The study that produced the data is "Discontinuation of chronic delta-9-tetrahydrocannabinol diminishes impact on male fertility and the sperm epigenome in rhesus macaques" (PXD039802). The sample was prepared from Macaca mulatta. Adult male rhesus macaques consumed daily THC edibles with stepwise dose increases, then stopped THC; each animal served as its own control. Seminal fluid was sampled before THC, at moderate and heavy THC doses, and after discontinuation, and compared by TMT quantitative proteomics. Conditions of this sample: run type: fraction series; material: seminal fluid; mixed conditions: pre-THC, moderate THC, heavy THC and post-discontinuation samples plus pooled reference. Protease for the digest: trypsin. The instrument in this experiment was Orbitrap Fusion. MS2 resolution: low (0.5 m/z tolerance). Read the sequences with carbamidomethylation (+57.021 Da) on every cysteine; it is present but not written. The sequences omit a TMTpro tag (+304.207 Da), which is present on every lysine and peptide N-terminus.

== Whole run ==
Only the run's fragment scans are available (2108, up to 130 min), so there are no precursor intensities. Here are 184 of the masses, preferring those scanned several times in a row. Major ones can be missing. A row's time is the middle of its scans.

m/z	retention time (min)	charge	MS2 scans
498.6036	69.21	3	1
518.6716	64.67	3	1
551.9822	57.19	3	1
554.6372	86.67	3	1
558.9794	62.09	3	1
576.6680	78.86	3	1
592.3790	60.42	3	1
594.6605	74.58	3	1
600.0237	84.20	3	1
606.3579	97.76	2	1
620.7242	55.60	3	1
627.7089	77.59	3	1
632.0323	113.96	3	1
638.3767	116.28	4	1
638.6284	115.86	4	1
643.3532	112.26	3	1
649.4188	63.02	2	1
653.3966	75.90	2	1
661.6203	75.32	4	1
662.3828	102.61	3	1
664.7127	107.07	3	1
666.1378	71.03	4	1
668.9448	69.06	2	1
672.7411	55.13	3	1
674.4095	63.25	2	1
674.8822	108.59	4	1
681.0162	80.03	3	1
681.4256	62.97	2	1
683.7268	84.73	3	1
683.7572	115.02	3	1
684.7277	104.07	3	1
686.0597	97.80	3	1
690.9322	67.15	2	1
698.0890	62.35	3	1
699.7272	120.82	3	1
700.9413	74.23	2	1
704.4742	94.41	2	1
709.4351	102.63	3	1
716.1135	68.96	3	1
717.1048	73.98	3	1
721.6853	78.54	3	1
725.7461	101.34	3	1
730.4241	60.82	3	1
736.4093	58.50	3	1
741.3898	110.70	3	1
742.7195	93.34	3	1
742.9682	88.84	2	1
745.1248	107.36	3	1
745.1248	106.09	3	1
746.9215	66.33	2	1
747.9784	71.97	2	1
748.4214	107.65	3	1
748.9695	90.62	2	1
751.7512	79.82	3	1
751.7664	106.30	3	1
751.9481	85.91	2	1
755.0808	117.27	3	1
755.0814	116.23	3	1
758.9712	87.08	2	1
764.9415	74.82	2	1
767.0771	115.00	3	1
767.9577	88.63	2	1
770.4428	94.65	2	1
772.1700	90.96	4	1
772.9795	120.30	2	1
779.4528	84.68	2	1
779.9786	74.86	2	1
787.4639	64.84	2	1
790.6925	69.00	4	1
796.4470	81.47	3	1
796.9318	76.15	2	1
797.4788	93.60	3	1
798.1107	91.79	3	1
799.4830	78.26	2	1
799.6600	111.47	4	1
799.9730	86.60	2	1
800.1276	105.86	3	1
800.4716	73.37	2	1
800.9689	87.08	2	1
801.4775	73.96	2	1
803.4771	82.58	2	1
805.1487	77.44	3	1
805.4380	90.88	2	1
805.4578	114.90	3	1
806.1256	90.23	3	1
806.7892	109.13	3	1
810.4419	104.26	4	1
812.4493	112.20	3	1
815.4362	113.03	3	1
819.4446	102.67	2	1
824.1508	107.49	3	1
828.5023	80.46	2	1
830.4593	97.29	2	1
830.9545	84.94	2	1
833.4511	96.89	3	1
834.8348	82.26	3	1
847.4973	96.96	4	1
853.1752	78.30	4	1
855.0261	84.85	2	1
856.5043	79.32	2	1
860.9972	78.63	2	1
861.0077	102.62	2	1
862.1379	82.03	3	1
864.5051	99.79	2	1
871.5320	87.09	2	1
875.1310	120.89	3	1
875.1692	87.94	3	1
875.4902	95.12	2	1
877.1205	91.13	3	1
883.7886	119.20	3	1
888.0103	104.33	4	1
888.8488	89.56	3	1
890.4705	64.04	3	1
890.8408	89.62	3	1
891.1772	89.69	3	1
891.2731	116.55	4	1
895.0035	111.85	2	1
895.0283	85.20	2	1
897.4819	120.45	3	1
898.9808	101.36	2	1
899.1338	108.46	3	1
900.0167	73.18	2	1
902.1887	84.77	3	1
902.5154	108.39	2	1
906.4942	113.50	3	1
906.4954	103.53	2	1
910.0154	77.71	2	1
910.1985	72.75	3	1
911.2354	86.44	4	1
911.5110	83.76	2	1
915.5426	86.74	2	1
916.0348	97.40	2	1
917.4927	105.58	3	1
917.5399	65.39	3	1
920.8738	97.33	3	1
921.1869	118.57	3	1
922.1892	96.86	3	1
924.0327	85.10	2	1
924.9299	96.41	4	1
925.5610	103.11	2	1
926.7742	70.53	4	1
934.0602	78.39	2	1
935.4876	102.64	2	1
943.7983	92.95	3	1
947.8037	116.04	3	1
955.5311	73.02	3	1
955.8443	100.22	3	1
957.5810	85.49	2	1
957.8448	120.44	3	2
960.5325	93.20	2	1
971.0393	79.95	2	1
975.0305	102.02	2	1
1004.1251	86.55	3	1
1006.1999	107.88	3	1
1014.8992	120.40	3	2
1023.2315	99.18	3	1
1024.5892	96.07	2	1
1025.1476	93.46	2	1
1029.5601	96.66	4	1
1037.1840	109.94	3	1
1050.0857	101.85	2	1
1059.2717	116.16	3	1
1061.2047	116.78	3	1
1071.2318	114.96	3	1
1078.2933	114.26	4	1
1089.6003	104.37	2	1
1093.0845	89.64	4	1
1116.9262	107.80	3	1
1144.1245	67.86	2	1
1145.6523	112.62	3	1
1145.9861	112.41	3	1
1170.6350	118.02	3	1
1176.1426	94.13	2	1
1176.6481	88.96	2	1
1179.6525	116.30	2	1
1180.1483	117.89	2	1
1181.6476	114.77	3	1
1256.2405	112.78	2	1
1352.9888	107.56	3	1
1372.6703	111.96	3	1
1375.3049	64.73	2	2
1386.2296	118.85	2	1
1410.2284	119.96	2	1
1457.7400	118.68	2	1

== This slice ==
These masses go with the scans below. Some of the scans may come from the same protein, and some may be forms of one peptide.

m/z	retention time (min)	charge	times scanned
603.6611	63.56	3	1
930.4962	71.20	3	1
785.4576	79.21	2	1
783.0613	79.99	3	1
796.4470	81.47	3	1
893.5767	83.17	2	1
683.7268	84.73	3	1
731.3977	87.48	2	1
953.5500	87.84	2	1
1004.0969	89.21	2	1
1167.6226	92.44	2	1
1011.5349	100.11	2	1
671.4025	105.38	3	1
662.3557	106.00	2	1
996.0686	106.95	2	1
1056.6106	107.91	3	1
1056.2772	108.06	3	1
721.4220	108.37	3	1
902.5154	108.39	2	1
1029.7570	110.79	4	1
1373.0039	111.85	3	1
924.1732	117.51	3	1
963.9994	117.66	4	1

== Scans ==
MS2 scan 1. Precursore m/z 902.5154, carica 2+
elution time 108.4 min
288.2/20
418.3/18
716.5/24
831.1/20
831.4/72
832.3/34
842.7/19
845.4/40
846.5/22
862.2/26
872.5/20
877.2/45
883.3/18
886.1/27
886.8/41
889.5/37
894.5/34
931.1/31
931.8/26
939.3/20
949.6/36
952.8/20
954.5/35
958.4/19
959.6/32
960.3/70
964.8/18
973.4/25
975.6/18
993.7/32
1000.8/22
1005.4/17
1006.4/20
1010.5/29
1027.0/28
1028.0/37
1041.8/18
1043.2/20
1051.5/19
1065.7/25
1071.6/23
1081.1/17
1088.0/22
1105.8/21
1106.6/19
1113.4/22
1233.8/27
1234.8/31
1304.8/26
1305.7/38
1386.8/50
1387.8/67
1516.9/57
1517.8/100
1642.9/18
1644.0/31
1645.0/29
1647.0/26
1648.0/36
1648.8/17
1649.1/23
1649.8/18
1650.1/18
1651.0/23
Fragment assignments: 288.2: y(2), 418.3: b(1), 716.5: b(4), 845.4: b(5), 894.5: parent-NH3²⁺, 958.4: b(6), 959.6: y(8), 1071.6: y(9)-NH3, 1105.8: b(7), 1233.8: b(8), 1304.8: b(9), 1386.8: y(12), 1516.9: b(11)
Call: LGLQELFQAPDLR
ID confidence: 0.99

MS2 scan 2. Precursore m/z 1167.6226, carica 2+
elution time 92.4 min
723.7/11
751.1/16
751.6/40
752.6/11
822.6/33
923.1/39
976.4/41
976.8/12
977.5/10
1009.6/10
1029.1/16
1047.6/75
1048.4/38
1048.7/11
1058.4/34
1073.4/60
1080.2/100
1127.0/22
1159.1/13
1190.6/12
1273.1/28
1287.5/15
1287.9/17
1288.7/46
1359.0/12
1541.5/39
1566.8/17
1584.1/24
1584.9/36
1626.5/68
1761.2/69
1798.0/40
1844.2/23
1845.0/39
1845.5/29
Fragment assignments: 723.7: a(3), 751.6: b(3), 752.6: b(3) M+1, 976.4: b(5), 1047.6: b(6), 1190.6: y(8), 1287.9: y(9), 1288.7: b(9), 1359.0: y(10), 1566.8: y(12)-NH3, 1584.1: y(12), 1844.2: y(14)
Call: WPYPQAPSGPTFYSK
ID confidence: 0.90

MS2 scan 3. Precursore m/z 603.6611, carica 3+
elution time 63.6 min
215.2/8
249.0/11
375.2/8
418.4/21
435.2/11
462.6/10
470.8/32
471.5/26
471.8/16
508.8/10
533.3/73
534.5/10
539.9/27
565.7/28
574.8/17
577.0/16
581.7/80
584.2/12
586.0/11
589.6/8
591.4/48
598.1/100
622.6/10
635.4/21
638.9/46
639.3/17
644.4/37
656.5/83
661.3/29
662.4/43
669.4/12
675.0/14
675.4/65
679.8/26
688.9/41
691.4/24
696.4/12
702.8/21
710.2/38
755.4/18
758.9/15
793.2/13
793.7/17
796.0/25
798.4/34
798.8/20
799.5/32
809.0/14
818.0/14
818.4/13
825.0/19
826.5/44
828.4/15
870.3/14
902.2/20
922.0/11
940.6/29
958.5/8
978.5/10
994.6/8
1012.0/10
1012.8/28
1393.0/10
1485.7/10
Fragment assignments: 375.2: y(3), 418.4: b(1), 435.2: y(8)²⁺, 462.6: y(4), 470.8: b(6)²⁺, 508.8: y(9)²⁺, 533.3: y(5), 574.8: b(8)²⁺, 598.1: parent-H2O³⁺, 622.6: b(3), 638.9: b(9)²⁺, 661.3: y(6), 696.4: y(13)²⁺, 793.7: b(5), 798.4: y(7), 809.0: b(13)-H2O²⁺, 818.0: b(13)²⁺, 940.6: b(6), 994.6: b(7)-NH3
Call: LFGGNFAHQASVTR
ID confidence: 0.99

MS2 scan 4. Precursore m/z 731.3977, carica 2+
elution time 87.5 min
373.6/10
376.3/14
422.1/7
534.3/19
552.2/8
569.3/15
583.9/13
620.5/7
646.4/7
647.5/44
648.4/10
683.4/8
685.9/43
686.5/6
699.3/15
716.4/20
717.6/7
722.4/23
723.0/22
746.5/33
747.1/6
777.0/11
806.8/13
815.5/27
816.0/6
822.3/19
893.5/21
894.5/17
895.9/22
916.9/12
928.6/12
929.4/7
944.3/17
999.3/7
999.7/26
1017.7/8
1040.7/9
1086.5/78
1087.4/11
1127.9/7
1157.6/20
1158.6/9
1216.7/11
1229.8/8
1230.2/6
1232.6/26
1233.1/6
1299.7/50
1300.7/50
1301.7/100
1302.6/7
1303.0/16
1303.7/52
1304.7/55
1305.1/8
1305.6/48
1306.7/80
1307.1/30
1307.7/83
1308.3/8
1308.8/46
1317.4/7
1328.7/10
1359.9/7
Fragment assignments: 376.3: b(1), 422.1: y(3), 534.3: b(3), 552.2: y(4)-NH3, 569.3: y(4), 647.5: b(4), 648.4: b(4) M+1, 699.3: y(5)-NH3, 716.4: y(5), 722.4: parent-H2O²⁺, 746.5: b(5), 815.5: y(6), 893.5: b(6), 928.6: y(7), 999.7: y(8), 1040.7: b(7), 1086.5: y(9), 1087.4: y(9) M+1, 1127.9: b(8)
Call: ASALVFFSCR
ID confidence: 0.99

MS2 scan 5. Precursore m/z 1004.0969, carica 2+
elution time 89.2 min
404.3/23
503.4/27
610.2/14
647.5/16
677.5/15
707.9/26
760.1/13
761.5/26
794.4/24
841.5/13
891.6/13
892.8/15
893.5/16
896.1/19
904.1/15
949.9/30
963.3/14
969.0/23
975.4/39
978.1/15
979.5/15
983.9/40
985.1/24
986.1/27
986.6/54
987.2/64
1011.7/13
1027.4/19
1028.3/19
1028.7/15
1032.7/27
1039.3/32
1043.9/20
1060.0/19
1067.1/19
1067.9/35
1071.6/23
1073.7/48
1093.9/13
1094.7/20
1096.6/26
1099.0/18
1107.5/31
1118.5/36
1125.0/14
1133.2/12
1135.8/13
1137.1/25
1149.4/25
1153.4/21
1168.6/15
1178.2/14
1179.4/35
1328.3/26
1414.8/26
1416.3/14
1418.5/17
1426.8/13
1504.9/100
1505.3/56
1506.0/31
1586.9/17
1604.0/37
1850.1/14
Fragment assignments: 404.3: b(1), 503.4: b(2), 677.5: y(3), 892.8: y(5), 979.5: y(6), 1011.7: b(6)-NH3, 1028.7: b(6), 1093.9: y(7), 1426.8: b(10)-NH3, 1504.9: y(10), 1586.9: y(11)-NH3, 1604.0: y(11)
Call: VVPWQNSSQLLK
ID confidence: 0.98

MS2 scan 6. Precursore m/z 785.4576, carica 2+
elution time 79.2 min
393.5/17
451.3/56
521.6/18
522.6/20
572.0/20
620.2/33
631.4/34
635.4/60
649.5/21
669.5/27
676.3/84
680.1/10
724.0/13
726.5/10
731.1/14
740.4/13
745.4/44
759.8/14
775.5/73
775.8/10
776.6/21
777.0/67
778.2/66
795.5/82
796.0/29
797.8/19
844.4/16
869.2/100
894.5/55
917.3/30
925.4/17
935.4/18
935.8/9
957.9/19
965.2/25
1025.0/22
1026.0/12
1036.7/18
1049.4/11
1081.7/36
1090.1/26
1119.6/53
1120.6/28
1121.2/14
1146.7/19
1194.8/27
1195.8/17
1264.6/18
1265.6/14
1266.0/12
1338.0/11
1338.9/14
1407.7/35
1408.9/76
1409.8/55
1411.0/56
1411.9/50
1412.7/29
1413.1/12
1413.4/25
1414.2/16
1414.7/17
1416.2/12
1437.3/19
Fragment assignments: 451.3: y(1), 635.4: y(3), 676.3: b(3), 775.5: b(4), 795.5: y(4), 894.5: y(5), 935.4: b(5), 1119.6: b(7), 1120.6: b(7) M+1, 1194.8: y(7), 1195.8: y(7) M+1
Call: ANWVCLAK
ID confidence: 0.99

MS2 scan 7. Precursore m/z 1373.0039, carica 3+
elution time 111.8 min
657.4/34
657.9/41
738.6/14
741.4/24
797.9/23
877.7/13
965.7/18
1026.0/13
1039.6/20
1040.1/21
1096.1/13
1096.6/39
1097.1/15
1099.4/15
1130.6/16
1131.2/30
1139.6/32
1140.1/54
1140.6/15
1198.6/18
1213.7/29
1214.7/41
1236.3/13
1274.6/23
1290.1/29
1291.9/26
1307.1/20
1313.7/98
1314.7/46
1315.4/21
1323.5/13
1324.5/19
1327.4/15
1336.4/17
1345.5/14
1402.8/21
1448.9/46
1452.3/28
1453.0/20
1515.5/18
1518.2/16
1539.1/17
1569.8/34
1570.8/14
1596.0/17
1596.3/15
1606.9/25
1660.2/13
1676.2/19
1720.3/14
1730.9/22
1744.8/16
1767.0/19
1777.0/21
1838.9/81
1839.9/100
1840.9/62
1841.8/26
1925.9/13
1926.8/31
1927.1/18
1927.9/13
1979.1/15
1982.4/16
Fragment assignments: 741.4: b(7)²⁺, 797.9: b(8)²⁺, 1039.6: b(11)²⁺, 1096.1: b(12)²⁺, 1099.4: y(8), 1139.6: b(13)²⁺, 1198.6: b(4), 1213.7: y(9), 1313.7: b(5), 1314.7: b(5) M+1, 1452.3: b(19)²⁺, 1569.8: y(12), 1570.8: y(12) M+1, 1720.3: b(23)²⁺, 1838.9: y(15), 1839.9: y(15) M+1, 1925.9: y(16)
Call: KFWQDPALCCYLSPGDEQVNCFNINYLR via the M+1 peak
ID confidence: 0.25
Alternatives: KFWQ(+0.98)DPALCCYLSPGDEQVNCFNINYLR 0.15; KFWQDPALCCYLSPGDEQ(+0.98)VNCFNINYLR 0.05; KFWQDPALCCYLSPGDEQVN(+0.98)CFNINYLR 0.05

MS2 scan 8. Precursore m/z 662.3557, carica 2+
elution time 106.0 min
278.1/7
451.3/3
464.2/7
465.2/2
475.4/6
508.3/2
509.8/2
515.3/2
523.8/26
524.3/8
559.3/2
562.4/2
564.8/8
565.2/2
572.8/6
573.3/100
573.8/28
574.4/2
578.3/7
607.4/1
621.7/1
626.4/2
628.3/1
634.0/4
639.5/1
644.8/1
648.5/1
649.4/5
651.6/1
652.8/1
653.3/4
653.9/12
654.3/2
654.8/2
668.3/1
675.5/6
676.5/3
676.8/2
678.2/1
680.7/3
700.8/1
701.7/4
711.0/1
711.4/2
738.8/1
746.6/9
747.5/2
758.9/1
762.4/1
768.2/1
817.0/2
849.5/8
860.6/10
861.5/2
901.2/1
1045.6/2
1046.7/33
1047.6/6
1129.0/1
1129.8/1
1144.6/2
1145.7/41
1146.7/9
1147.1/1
Fragment assignments: 278.1: y(2), 464.2: y(3), 465.2: y(3) M+1, 475.4: b(2), 562.4: b(3), 578.3: y(4), 649.4: y(5), 675.5: b(4), 676.5: b(4) M+1, 746.6: b(5), 747.5: b(5) M+1, 849.5: y(7), 860.6: b(6), 861.5: b(6) M+1, 1046.7: b(7), 1047.6: b(7) M+1, 1145.7: b(8), 1146.7: b(8) M+1
Call: GISLANWVC
ID confidence: 0.99

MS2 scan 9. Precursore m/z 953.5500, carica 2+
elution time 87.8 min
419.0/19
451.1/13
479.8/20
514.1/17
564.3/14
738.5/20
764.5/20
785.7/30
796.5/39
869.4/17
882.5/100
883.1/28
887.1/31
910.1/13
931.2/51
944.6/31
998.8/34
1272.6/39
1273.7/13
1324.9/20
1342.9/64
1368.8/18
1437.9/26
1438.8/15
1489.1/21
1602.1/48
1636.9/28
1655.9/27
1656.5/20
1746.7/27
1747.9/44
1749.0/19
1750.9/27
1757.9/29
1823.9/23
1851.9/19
Fragment assignments: 419.0: b(1), 451.1: y(1), 564.3: y(2), 738.5: y(4), 796.5: b(4), 869.4: y(5), 944.6: parent-H2O²⁺, 1342.9: b(9), 1368.8: y(9)-H2O, 1437.9: b(10)-H2O
Call: NTLYLQMSSLK
ID confidence: 0.99

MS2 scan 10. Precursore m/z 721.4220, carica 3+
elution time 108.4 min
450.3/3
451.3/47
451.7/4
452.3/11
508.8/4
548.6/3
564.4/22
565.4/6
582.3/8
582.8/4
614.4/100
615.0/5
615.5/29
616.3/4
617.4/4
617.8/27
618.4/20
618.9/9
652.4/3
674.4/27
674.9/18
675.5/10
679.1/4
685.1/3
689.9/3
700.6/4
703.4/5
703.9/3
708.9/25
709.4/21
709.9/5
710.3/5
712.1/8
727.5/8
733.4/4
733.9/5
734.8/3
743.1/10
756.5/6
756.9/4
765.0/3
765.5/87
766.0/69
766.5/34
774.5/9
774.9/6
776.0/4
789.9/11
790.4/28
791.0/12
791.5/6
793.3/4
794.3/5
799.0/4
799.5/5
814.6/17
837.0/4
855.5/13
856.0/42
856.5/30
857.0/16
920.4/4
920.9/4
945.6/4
Fragment assignments: 451.3: y(1), 614.4: y(2), 617.4: b(4), 617.8: b(10)²⁺, 674.4: b(11)²⁺, 708.9: b(12)-H2O²⁺, 727.5: y(3), 765.5: b(13)-H2O²⁺, 774.5: b(13)²⁺, 814.6: y(4), 856.0: b(14)²⁺
Call: GLAAVNADFALSLYK via the M+1 peak
ID confidence: 0.90

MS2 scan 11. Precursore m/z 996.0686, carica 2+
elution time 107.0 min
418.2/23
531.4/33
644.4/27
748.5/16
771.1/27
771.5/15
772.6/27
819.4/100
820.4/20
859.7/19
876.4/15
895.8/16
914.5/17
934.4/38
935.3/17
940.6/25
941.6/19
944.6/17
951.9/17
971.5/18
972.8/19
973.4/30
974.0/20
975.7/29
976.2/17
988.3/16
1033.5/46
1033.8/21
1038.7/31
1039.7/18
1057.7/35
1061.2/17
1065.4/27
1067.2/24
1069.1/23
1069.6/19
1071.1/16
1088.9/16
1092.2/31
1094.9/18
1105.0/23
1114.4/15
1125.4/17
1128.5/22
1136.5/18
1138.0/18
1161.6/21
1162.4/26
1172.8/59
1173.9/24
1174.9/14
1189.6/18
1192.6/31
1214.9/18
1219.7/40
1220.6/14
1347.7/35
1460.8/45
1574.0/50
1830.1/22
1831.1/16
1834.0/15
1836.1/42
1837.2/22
Fragment assignments: 418.2: b(1), 531.4: b(2), 644.4: b(3), 748.5: y(6), 772.6: b(4), 819.4: y(7), 820.4: y(7) M+1, 859.7: b(5), 934.4: y(8), 935.3: y(8) M+1, 940.6: b(6)-H2O, 1033.5: y(9), 1057.7: b(7), 1172.8: b(8), 1173.9: b(8) M+1, 1219.7: y(11), 1220.6: y(11) M+1, 1347.7: y(12), 1460.8: y(13), 1574.0: y(14)
Call: LLLQSVVDANMNTLR
ID confidence: 0.99

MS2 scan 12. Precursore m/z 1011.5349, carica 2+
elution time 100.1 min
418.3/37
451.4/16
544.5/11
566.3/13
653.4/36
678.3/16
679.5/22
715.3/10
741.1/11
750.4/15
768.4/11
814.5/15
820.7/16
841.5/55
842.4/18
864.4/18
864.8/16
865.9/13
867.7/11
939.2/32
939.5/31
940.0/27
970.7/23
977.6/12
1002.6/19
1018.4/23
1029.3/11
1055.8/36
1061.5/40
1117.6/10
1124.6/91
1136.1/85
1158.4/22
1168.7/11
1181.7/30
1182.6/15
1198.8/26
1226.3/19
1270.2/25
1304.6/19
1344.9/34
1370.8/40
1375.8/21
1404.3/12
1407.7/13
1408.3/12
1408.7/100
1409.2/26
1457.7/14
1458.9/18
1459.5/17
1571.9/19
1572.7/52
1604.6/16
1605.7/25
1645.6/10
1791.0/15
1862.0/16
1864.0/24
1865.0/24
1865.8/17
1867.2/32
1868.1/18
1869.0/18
Fragment assignments: 418.3: b(1), 451.4: y(1), 566.3: y(2), 653.4: y(3), 678.3: b(3), 750.4: y(4)-H2O, 768.4: y(4), 841.5: b(4), 842.4: b(4) M+1, 1002.6: parent-H2O²⁺, 1018.4: y(6), 1181.7: y(7), 1182.6: y(7) M+1, 1344.9: y(8), 1457.7: y(9), 1571.9: b(10), 1604.6: y(10)
Call: LFLYYYSDSDK
ID confidence: 0.99

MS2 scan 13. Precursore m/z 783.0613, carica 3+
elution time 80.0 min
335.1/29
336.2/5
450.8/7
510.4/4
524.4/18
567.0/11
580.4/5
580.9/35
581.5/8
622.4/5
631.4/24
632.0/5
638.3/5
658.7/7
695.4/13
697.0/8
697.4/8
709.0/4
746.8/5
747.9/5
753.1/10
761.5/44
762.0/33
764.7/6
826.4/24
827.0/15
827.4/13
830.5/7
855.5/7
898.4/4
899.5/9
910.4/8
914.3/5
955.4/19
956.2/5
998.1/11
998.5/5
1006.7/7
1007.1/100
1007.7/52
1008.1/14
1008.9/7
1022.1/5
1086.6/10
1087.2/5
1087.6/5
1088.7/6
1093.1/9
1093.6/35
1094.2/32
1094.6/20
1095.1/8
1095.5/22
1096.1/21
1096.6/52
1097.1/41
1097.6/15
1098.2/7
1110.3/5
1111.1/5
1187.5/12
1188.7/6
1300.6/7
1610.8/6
Fragment assignments: 335.1: y(2), 450.8: b(2)²⁺, 524.4: b(3)²⁺, 580.9: b(4)²⁺, 631.4: b(5)²⁺, 638.3: y(5), 695.4: y(6), 697.0: b(6)²⁺, 761.5: b(7)²⁺, 826.4: y(7), 827.0: b(8)²⁺, 855.5: b(9)²⁺, 899.5: b(10)²⁺, 955.4: y(8), 998.1: b(12)-H2O²⁺, 1007.1: b(12)²⁺, 1087.2: b(13)²⁺, 1187.5: y(10), 1188.7: y(10) M+1, 1300.6: y(11), 1610.8: y(13)
Call: KYFLTMEMGSTDCR
ID confidence: 0.99

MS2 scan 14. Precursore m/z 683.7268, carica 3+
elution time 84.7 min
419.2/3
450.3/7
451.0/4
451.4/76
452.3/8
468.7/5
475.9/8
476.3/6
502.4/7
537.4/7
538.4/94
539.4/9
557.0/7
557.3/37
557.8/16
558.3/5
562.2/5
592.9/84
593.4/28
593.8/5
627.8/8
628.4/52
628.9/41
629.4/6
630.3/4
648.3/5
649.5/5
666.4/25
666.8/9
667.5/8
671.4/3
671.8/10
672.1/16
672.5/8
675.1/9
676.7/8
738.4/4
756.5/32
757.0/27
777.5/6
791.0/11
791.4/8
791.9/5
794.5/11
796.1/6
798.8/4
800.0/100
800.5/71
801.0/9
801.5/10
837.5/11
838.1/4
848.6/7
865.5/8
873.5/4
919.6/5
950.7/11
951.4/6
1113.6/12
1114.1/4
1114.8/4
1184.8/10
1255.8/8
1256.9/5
Fragment assignments: 451.4: y(1), 468.7: y(6)²⁺, 475.9: b(6)²⁺, 538.4: y(2), 539.4: y(2) M+1, 557.3: b(7)²⁺, 592.9: b(8)²⁺, 628.4: b(9)²⁺, 666.4: y(3), 738.4: b(4), 756.5: b(11)²⁺, 777.5: y(4)-NH3, 794.5: y(4), 837.5: b(5), 848.6: y(5)-NH3, 865.5: y(5), 919.6: y(6)-NH3, 950.7: b(6), 1113.6: b(7), 1184.8: b(8), 1255.8: b(9), 1256.9: b(9) M+1
Call: FQSAVLYAAQQSK
ID confidence: 0.99

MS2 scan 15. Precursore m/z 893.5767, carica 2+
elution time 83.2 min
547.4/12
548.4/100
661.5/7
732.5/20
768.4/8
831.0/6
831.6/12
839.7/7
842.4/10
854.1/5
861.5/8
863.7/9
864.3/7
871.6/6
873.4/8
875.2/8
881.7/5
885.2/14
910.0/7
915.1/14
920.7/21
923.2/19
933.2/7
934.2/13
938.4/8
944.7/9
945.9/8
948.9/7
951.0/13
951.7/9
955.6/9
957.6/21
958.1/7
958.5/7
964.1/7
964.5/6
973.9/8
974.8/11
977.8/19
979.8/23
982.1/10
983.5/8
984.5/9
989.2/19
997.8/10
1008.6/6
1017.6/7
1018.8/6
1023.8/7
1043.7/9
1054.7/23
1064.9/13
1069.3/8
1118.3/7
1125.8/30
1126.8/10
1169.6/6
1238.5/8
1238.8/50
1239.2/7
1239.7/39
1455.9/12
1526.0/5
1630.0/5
Fragment assignments: 548.4: y(2), 661.5: y(3), 732.5: y(4), 831.6: y(5), 842.4: b(6), 944.7: y(6), 955.6: b(7), 1043.7: y(7), 1054.7: b(8), 1125.8: b(9), 1126.8: b(9) M+1, 1238.8: b(10)
Call: PVGGQVIVAIPK
ID confidence: 0.99

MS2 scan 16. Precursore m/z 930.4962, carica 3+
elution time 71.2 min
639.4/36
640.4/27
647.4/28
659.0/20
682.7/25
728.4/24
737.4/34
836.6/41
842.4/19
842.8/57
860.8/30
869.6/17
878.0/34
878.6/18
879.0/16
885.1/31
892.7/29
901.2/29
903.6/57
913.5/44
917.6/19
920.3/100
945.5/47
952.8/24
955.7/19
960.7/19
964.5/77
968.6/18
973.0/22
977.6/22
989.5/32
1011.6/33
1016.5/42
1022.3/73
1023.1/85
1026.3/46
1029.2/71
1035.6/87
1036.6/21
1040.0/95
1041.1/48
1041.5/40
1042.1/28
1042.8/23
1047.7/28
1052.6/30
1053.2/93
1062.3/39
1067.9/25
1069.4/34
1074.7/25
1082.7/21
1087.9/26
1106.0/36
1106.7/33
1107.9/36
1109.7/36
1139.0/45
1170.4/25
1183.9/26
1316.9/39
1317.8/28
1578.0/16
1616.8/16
Fragment assignments: 647.4: b(4), 659.0: y(10)²⁺, 728.4: b(11)-H2O²⁺, 737.4: b(11)²⁺, 836.6: y(4), 842.8: b(13)²⁺, 878.0: b(14)²⁺, 913.5: b(15)²⁺, 964.5: y(6), 968.6: b(17)-H2O²⁺, 977.6: b(17)²⁺, 1035.6: y(7), 1036.6: y(7) M+1, 1041.5: b(18)²⁺, 1106.0: b(19)²⁺, 1106.7: y(8), 1170.4: b(20)²⁺, 1316.9: y(10), 1317.8: y(10) M+1, 1578.0: y(12)
Call: VAGDHVDLTTCPLAAGAQQEK
ID confidence: 0.99

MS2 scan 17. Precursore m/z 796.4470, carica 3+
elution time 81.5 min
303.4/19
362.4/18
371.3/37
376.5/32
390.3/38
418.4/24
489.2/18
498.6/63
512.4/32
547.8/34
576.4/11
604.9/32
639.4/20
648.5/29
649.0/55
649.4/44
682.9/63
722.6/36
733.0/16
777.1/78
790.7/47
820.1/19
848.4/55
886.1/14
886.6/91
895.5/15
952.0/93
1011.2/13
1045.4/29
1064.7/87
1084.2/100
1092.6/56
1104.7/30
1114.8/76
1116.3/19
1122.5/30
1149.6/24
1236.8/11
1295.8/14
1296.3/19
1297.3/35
Fragment assignments: 390.3: a(1), 418.4: b(1), 512.4: b(6)²⁺, 547.8: b(7)²⁺, 576.4: b(8)²⁺, 639.4: b(10)-H2O²⁺, 648.5: b(10)²⁺, 682.9: y(13)²⁺, 722.6: y(6), 777.1: b(12)²⁺, 790.7: parent-H2O³⁺, 886.6: b(5), 1092.6: y(9), 1149.6: y(10), 1236.8: y(11), 1295.8: b(10)
Call: LQQVLHAGSGPCLPHLLSR
ID confidence: 0.99

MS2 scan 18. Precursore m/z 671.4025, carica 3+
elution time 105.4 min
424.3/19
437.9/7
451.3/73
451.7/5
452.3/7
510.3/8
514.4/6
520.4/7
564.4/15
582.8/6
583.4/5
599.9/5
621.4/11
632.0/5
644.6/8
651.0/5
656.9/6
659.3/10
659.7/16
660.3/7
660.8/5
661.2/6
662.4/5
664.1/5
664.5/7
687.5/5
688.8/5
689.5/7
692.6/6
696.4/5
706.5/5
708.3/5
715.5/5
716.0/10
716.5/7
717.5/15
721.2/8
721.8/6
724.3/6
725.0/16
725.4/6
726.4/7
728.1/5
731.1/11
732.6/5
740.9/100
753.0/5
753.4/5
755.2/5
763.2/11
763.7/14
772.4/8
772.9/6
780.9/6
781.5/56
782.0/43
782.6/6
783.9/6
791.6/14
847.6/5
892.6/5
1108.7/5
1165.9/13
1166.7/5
Fragment assignments: 424.3: y(5)²⁺, 451.3: y(1), 510.3: y(7)²⁺, 564.4: y(2), 621.4: y(3), 644.6: b(3), 716.0: b(11)-H2O²⁺, 725.0: b(11)²⁺, 781.5: b(12)²⁺, 791.6: b(4), 847.6: y(5), 892.6: b(5), 1108.7: b(7), 1165.9: b(8), 1166.7: b(8) M+1
Call: ILLFTTDGPEGLK
ID confidence: 0.99

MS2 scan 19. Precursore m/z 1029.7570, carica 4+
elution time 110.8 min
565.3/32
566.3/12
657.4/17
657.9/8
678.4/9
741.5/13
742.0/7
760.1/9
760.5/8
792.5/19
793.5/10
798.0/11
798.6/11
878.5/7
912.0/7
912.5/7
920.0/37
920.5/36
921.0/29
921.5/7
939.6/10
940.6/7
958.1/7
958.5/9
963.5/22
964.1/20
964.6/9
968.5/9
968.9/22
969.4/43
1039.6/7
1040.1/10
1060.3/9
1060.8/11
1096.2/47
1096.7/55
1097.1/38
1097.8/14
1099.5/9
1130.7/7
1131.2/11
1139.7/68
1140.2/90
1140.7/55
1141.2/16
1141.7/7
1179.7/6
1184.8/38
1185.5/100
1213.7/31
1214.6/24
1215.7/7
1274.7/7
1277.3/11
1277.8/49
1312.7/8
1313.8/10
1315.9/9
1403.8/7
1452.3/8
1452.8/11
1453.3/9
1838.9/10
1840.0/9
Fragment assignments: 565.3: y(4), 566.3: y(4) M+1, 678.4: y(5), 741.5: b(7)²⁺, 792.5: y(6), 793.5: y(6) M+1, 798.0: b(8)²⁺, 920.0: y(15)²⁺, 939.6: y(7), 940.6: y(7) M+1, 958.1: b(10)²⁺, 963.5: y(16)²⁺, 1039.6: b(11)²⁺, 1096.2: b(12)²⁺, 1099.5: y(8), 1139.7: b(13)²⁺, 1213.7: y(9), 1214.6: y(9) M+1, 1312.7: y(10), 1313.8: b(5), 1452.3: b(19)²⁺, 1838.9: y(15), 1840.0: y(15) M+1
Call: KFWQDPALCCYLSPGDEQVNCFNINYLR
ID confidence: 0.99

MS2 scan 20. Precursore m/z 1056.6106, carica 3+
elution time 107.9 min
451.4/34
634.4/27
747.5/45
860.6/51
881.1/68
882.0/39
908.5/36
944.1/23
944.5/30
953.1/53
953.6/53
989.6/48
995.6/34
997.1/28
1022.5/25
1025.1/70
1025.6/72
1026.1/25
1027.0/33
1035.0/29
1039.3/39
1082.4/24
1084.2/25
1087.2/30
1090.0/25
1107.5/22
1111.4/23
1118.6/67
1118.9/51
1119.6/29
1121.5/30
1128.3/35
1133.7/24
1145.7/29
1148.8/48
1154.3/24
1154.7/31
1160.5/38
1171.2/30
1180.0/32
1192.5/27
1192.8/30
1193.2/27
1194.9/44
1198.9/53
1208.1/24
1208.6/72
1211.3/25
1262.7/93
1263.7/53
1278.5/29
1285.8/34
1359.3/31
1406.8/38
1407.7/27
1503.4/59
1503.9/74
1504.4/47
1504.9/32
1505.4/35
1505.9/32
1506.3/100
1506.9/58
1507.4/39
Fragment assignments: 451.4: y(1), 634.4: b(3), 747.5: b(4), 860.6: b(5), 881.1: b(10)²⁺, 908.5: y(4), 944.1: b(12)-H2O²⁺, 953.1: b(12)²⁺, 989.6: b(6), 995.6: y(5), 1025.1: y(13)²⁺, 1090.0: y(14)²⁺, 1118.6: b(7), 1154.3: y(15)²⁺, 1262.7: y(8), 1263.7: y(8) M+1, 1406.8: y(10), 1407.7: y(10) M+1
Call: TVELIEEPIKGSPGLSFYFK via the M+1 peak
ID confidence: 0.99

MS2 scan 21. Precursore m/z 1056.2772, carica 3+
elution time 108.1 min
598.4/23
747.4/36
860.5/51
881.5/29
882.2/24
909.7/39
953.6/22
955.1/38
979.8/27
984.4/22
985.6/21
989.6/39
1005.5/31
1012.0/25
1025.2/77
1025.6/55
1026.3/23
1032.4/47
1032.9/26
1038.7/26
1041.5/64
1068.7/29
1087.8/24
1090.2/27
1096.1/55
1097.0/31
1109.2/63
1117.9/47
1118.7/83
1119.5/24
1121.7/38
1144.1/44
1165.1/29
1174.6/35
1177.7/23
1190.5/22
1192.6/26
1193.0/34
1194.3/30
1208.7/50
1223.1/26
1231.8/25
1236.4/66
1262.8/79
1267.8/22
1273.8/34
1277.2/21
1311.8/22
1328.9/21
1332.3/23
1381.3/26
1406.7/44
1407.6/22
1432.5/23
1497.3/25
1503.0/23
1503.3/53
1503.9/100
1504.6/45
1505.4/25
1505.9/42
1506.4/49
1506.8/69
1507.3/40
Fragment assignments: 598.4: y(2), 747.4: b(4), 860.5: b(5), 881.5: b(10)²⁺, 909.7: b(11)²⁺, 953.6: b(12)²⁺, 989.6: b(6), 1025.2: y(13)²⁺, 1118.7: b(7), 1119.5: b(7) M+1, 1262.8: y(8), 1328.9: b(9), 1381.3: y(19)²⁺, 1406.7: y(10), 1407.6: y(10) M+1
Call: TVELIEEPIKGSPGLSFYFK
ID confidence: 0.99

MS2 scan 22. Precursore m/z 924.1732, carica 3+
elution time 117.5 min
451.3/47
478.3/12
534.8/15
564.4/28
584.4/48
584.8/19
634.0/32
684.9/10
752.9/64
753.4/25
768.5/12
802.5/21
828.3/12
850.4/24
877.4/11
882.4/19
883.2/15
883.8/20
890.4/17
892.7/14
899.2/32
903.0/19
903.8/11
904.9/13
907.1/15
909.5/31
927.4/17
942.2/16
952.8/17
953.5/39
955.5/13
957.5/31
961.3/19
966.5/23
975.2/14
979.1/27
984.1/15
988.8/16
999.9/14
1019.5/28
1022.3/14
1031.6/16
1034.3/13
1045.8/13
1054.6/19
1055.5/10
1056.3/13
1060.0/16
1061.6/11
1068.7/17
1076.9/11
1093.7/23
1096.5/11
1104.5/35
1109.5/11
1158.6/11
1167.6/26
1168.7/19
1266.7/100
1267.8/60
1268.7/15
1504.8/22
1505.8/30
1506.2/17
Relative to scan 5, this peptide measures about 763.32 Da heavier. Shared peaks include scan 5's y(5), y(7) and y(10). Shifted by that mass: scan 5's b(1) to 1167.6 (b(7) here), b(2) to 1266.7 (b(8) here).
Fragment assignments: 451.3: y(1), 564.4: y(2), 584.4: b(7)²⁺, 634.0: b(8)²⁺, 752.9: y(10)²⁺, 802.5: y(11)²⁺, 892.7: y(5), 927.4: a(5), 955.5: b(5), 1068.7: b(6), 1093.7: y(7), 1104.5: b(16)²⁺, 1167.6: b(7), 1168.7: b(7) M+1, 1266.7: b(8), 1267.8: b(8) M+1, 1504.8: y(10)
Call: CDFEVLVVPWQNSSQLLK
ID confidence: 0.99

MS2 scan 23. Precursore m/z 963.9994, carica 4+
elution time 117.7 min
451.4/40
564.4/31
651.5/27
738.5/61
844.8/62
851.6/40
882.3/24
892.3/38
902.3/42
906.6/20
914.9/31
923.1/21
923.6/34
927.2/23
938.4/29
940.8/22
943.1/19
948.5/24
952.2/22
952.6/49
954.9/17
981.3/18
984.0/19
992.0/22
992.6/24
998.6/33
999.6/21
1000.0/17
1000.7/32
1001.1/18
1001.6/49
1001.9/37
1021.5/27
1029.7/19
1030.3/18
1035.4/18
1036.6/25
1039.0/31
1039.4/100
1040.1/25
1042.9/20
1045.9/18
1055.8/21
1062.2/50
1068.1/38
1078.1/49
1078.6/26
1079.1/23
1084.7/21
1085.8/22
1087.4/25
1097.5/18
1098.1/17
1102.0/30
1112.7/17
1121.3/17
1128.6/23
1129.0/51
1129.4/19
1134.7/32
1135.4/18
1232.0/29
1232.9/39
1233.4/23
Fragment assignments: 451.4: y(1), 564.4: y(2), 651.5: y(3), 738.5: y(4), 851.6: y(5), 948.5: b(6)-H2O, 998.6: y(6), 999.6: y(6) M+1, 1001.6: b(23)³⁺, 1021.5: b(15)²⁺, 1039.0: b(24)³⁺, 1068.1: b(25)³⁺, 1078.1: b(16)²⁺, 1112.7: b(17)-H2O²⁺
Call: ESCVVSFYLSADHELLSPTNYHFLSSLK via the M+1 peak
ID confidence: 0.55
Alternatives: ESCVVSFYLSADHELLSPTN(+0.98)YHFLSSLK 0.35
Either deamidation, or the instrument picked a heavier isotope.

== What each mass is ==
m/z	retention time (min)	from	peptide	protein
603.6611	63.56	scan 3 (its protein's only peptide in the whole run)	LFGGNFAHQASVTR	TPP1 (rests on one peptide)
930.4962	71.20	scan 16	VAGDHVDLTTCPLAAGAQQEK	CST6
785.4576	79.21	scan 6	ANWVCLAK	LYZ
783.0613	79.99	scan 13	KYFLTMEMGSTDCR	CST6
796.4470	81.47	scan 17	LQQVLHAGSGPCLPHLLSR	SERPINF2
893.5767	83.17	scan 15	PVGGQVIVAIPK	MANBA
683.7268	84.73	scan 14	FQSAVLYAAQQSK	MANBA
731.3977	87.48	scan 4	ASALVFFSCR	Alpha-galactosidase (G7N431)
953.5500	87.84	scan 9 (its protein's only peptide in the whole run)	NTLYLQMSSLK	a variant or close relative of Ig-like domain-containing protein (G8F172) (rests on one peptide)
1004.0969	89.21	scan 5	VVPWQNSSQLLK	CST6
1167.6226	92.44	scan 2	WPYPQAPSGPTFYSK	GLB1L
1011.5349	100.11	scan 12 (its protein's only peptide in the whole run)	LFLYYYSDSDK	Immunoglobulin lambda variable 11-55 (non-functional) (A0A5F7ZC88) (rests on one peptide)
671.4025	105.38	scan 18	ILLFTTDGPEGLK	GLB1L
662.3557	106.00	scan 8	GISLANWVC	LYZ
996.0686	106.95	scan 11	LLLQSVVDANMNTLR	MANBA
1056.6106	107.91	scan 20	TVELIEEPIKGSPGLSFYFK via the M+1 peak	MANBA
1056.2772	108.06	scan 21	TVELIEEPIKGSPGLSFYFK	MANBA
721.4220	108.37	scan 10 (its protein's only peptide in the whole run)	GLAAVNADFALSLYK via the M+1 peak	SERPINA6 (rests on one peptide)
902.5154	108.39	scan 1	LGLQELFQAPDLR	SERPINF2
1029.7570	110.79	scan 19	KFWQDPALCCYLSPGDEQVNCFNINYLR	ECM1
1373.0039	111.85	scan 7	KFWQDPALCCYLSPGDEQVNCFNINYLR via the M+1 peak (only a guess)	ECM1, if the peptide is right
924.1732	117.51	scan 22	CDFEVLVVPWQNSSQLLK	CST6
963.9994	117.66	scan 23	ESCVVSFYLSADHELLSPTNYHFLSSLK via the M+1 peak (uncertain)	MANBA

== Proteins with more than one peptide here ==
- Scans 1 and 17: 2 peptides of Serpin family F member 2 (SERPINF2, F7BTD3). These scans cover residues 235-253 and 457-469 of its 594 residues.
- Scans 2 and 18: 2 peptides of Beta-galactosidase-1-like protein (GLB1L, G7N8Z4). These scans cover residues 213-225 and 529-543 of its 654 residues.
- Scans 5, 13, 16 and 22: 4 peptides of Cystatin E/M (CST6, A0A5F8AIP9). These scans cover residues 94-107, 111-131 and 134-151 of its 157 residues.
- Scans 6 and 8: 2 peptides of Lysozyme C (LYZ, P30201). These scans cover residues 40-51 of its 148 residues.
- Scans 11, 14, 15, 20, 21 and 23: 5 peptides of Beta-mannosidase (MANBA, A0A1D5QDB9). These scans cover residues 144-156, 246-257, 325-344, 374-388 and 767-794 of its 919 residues.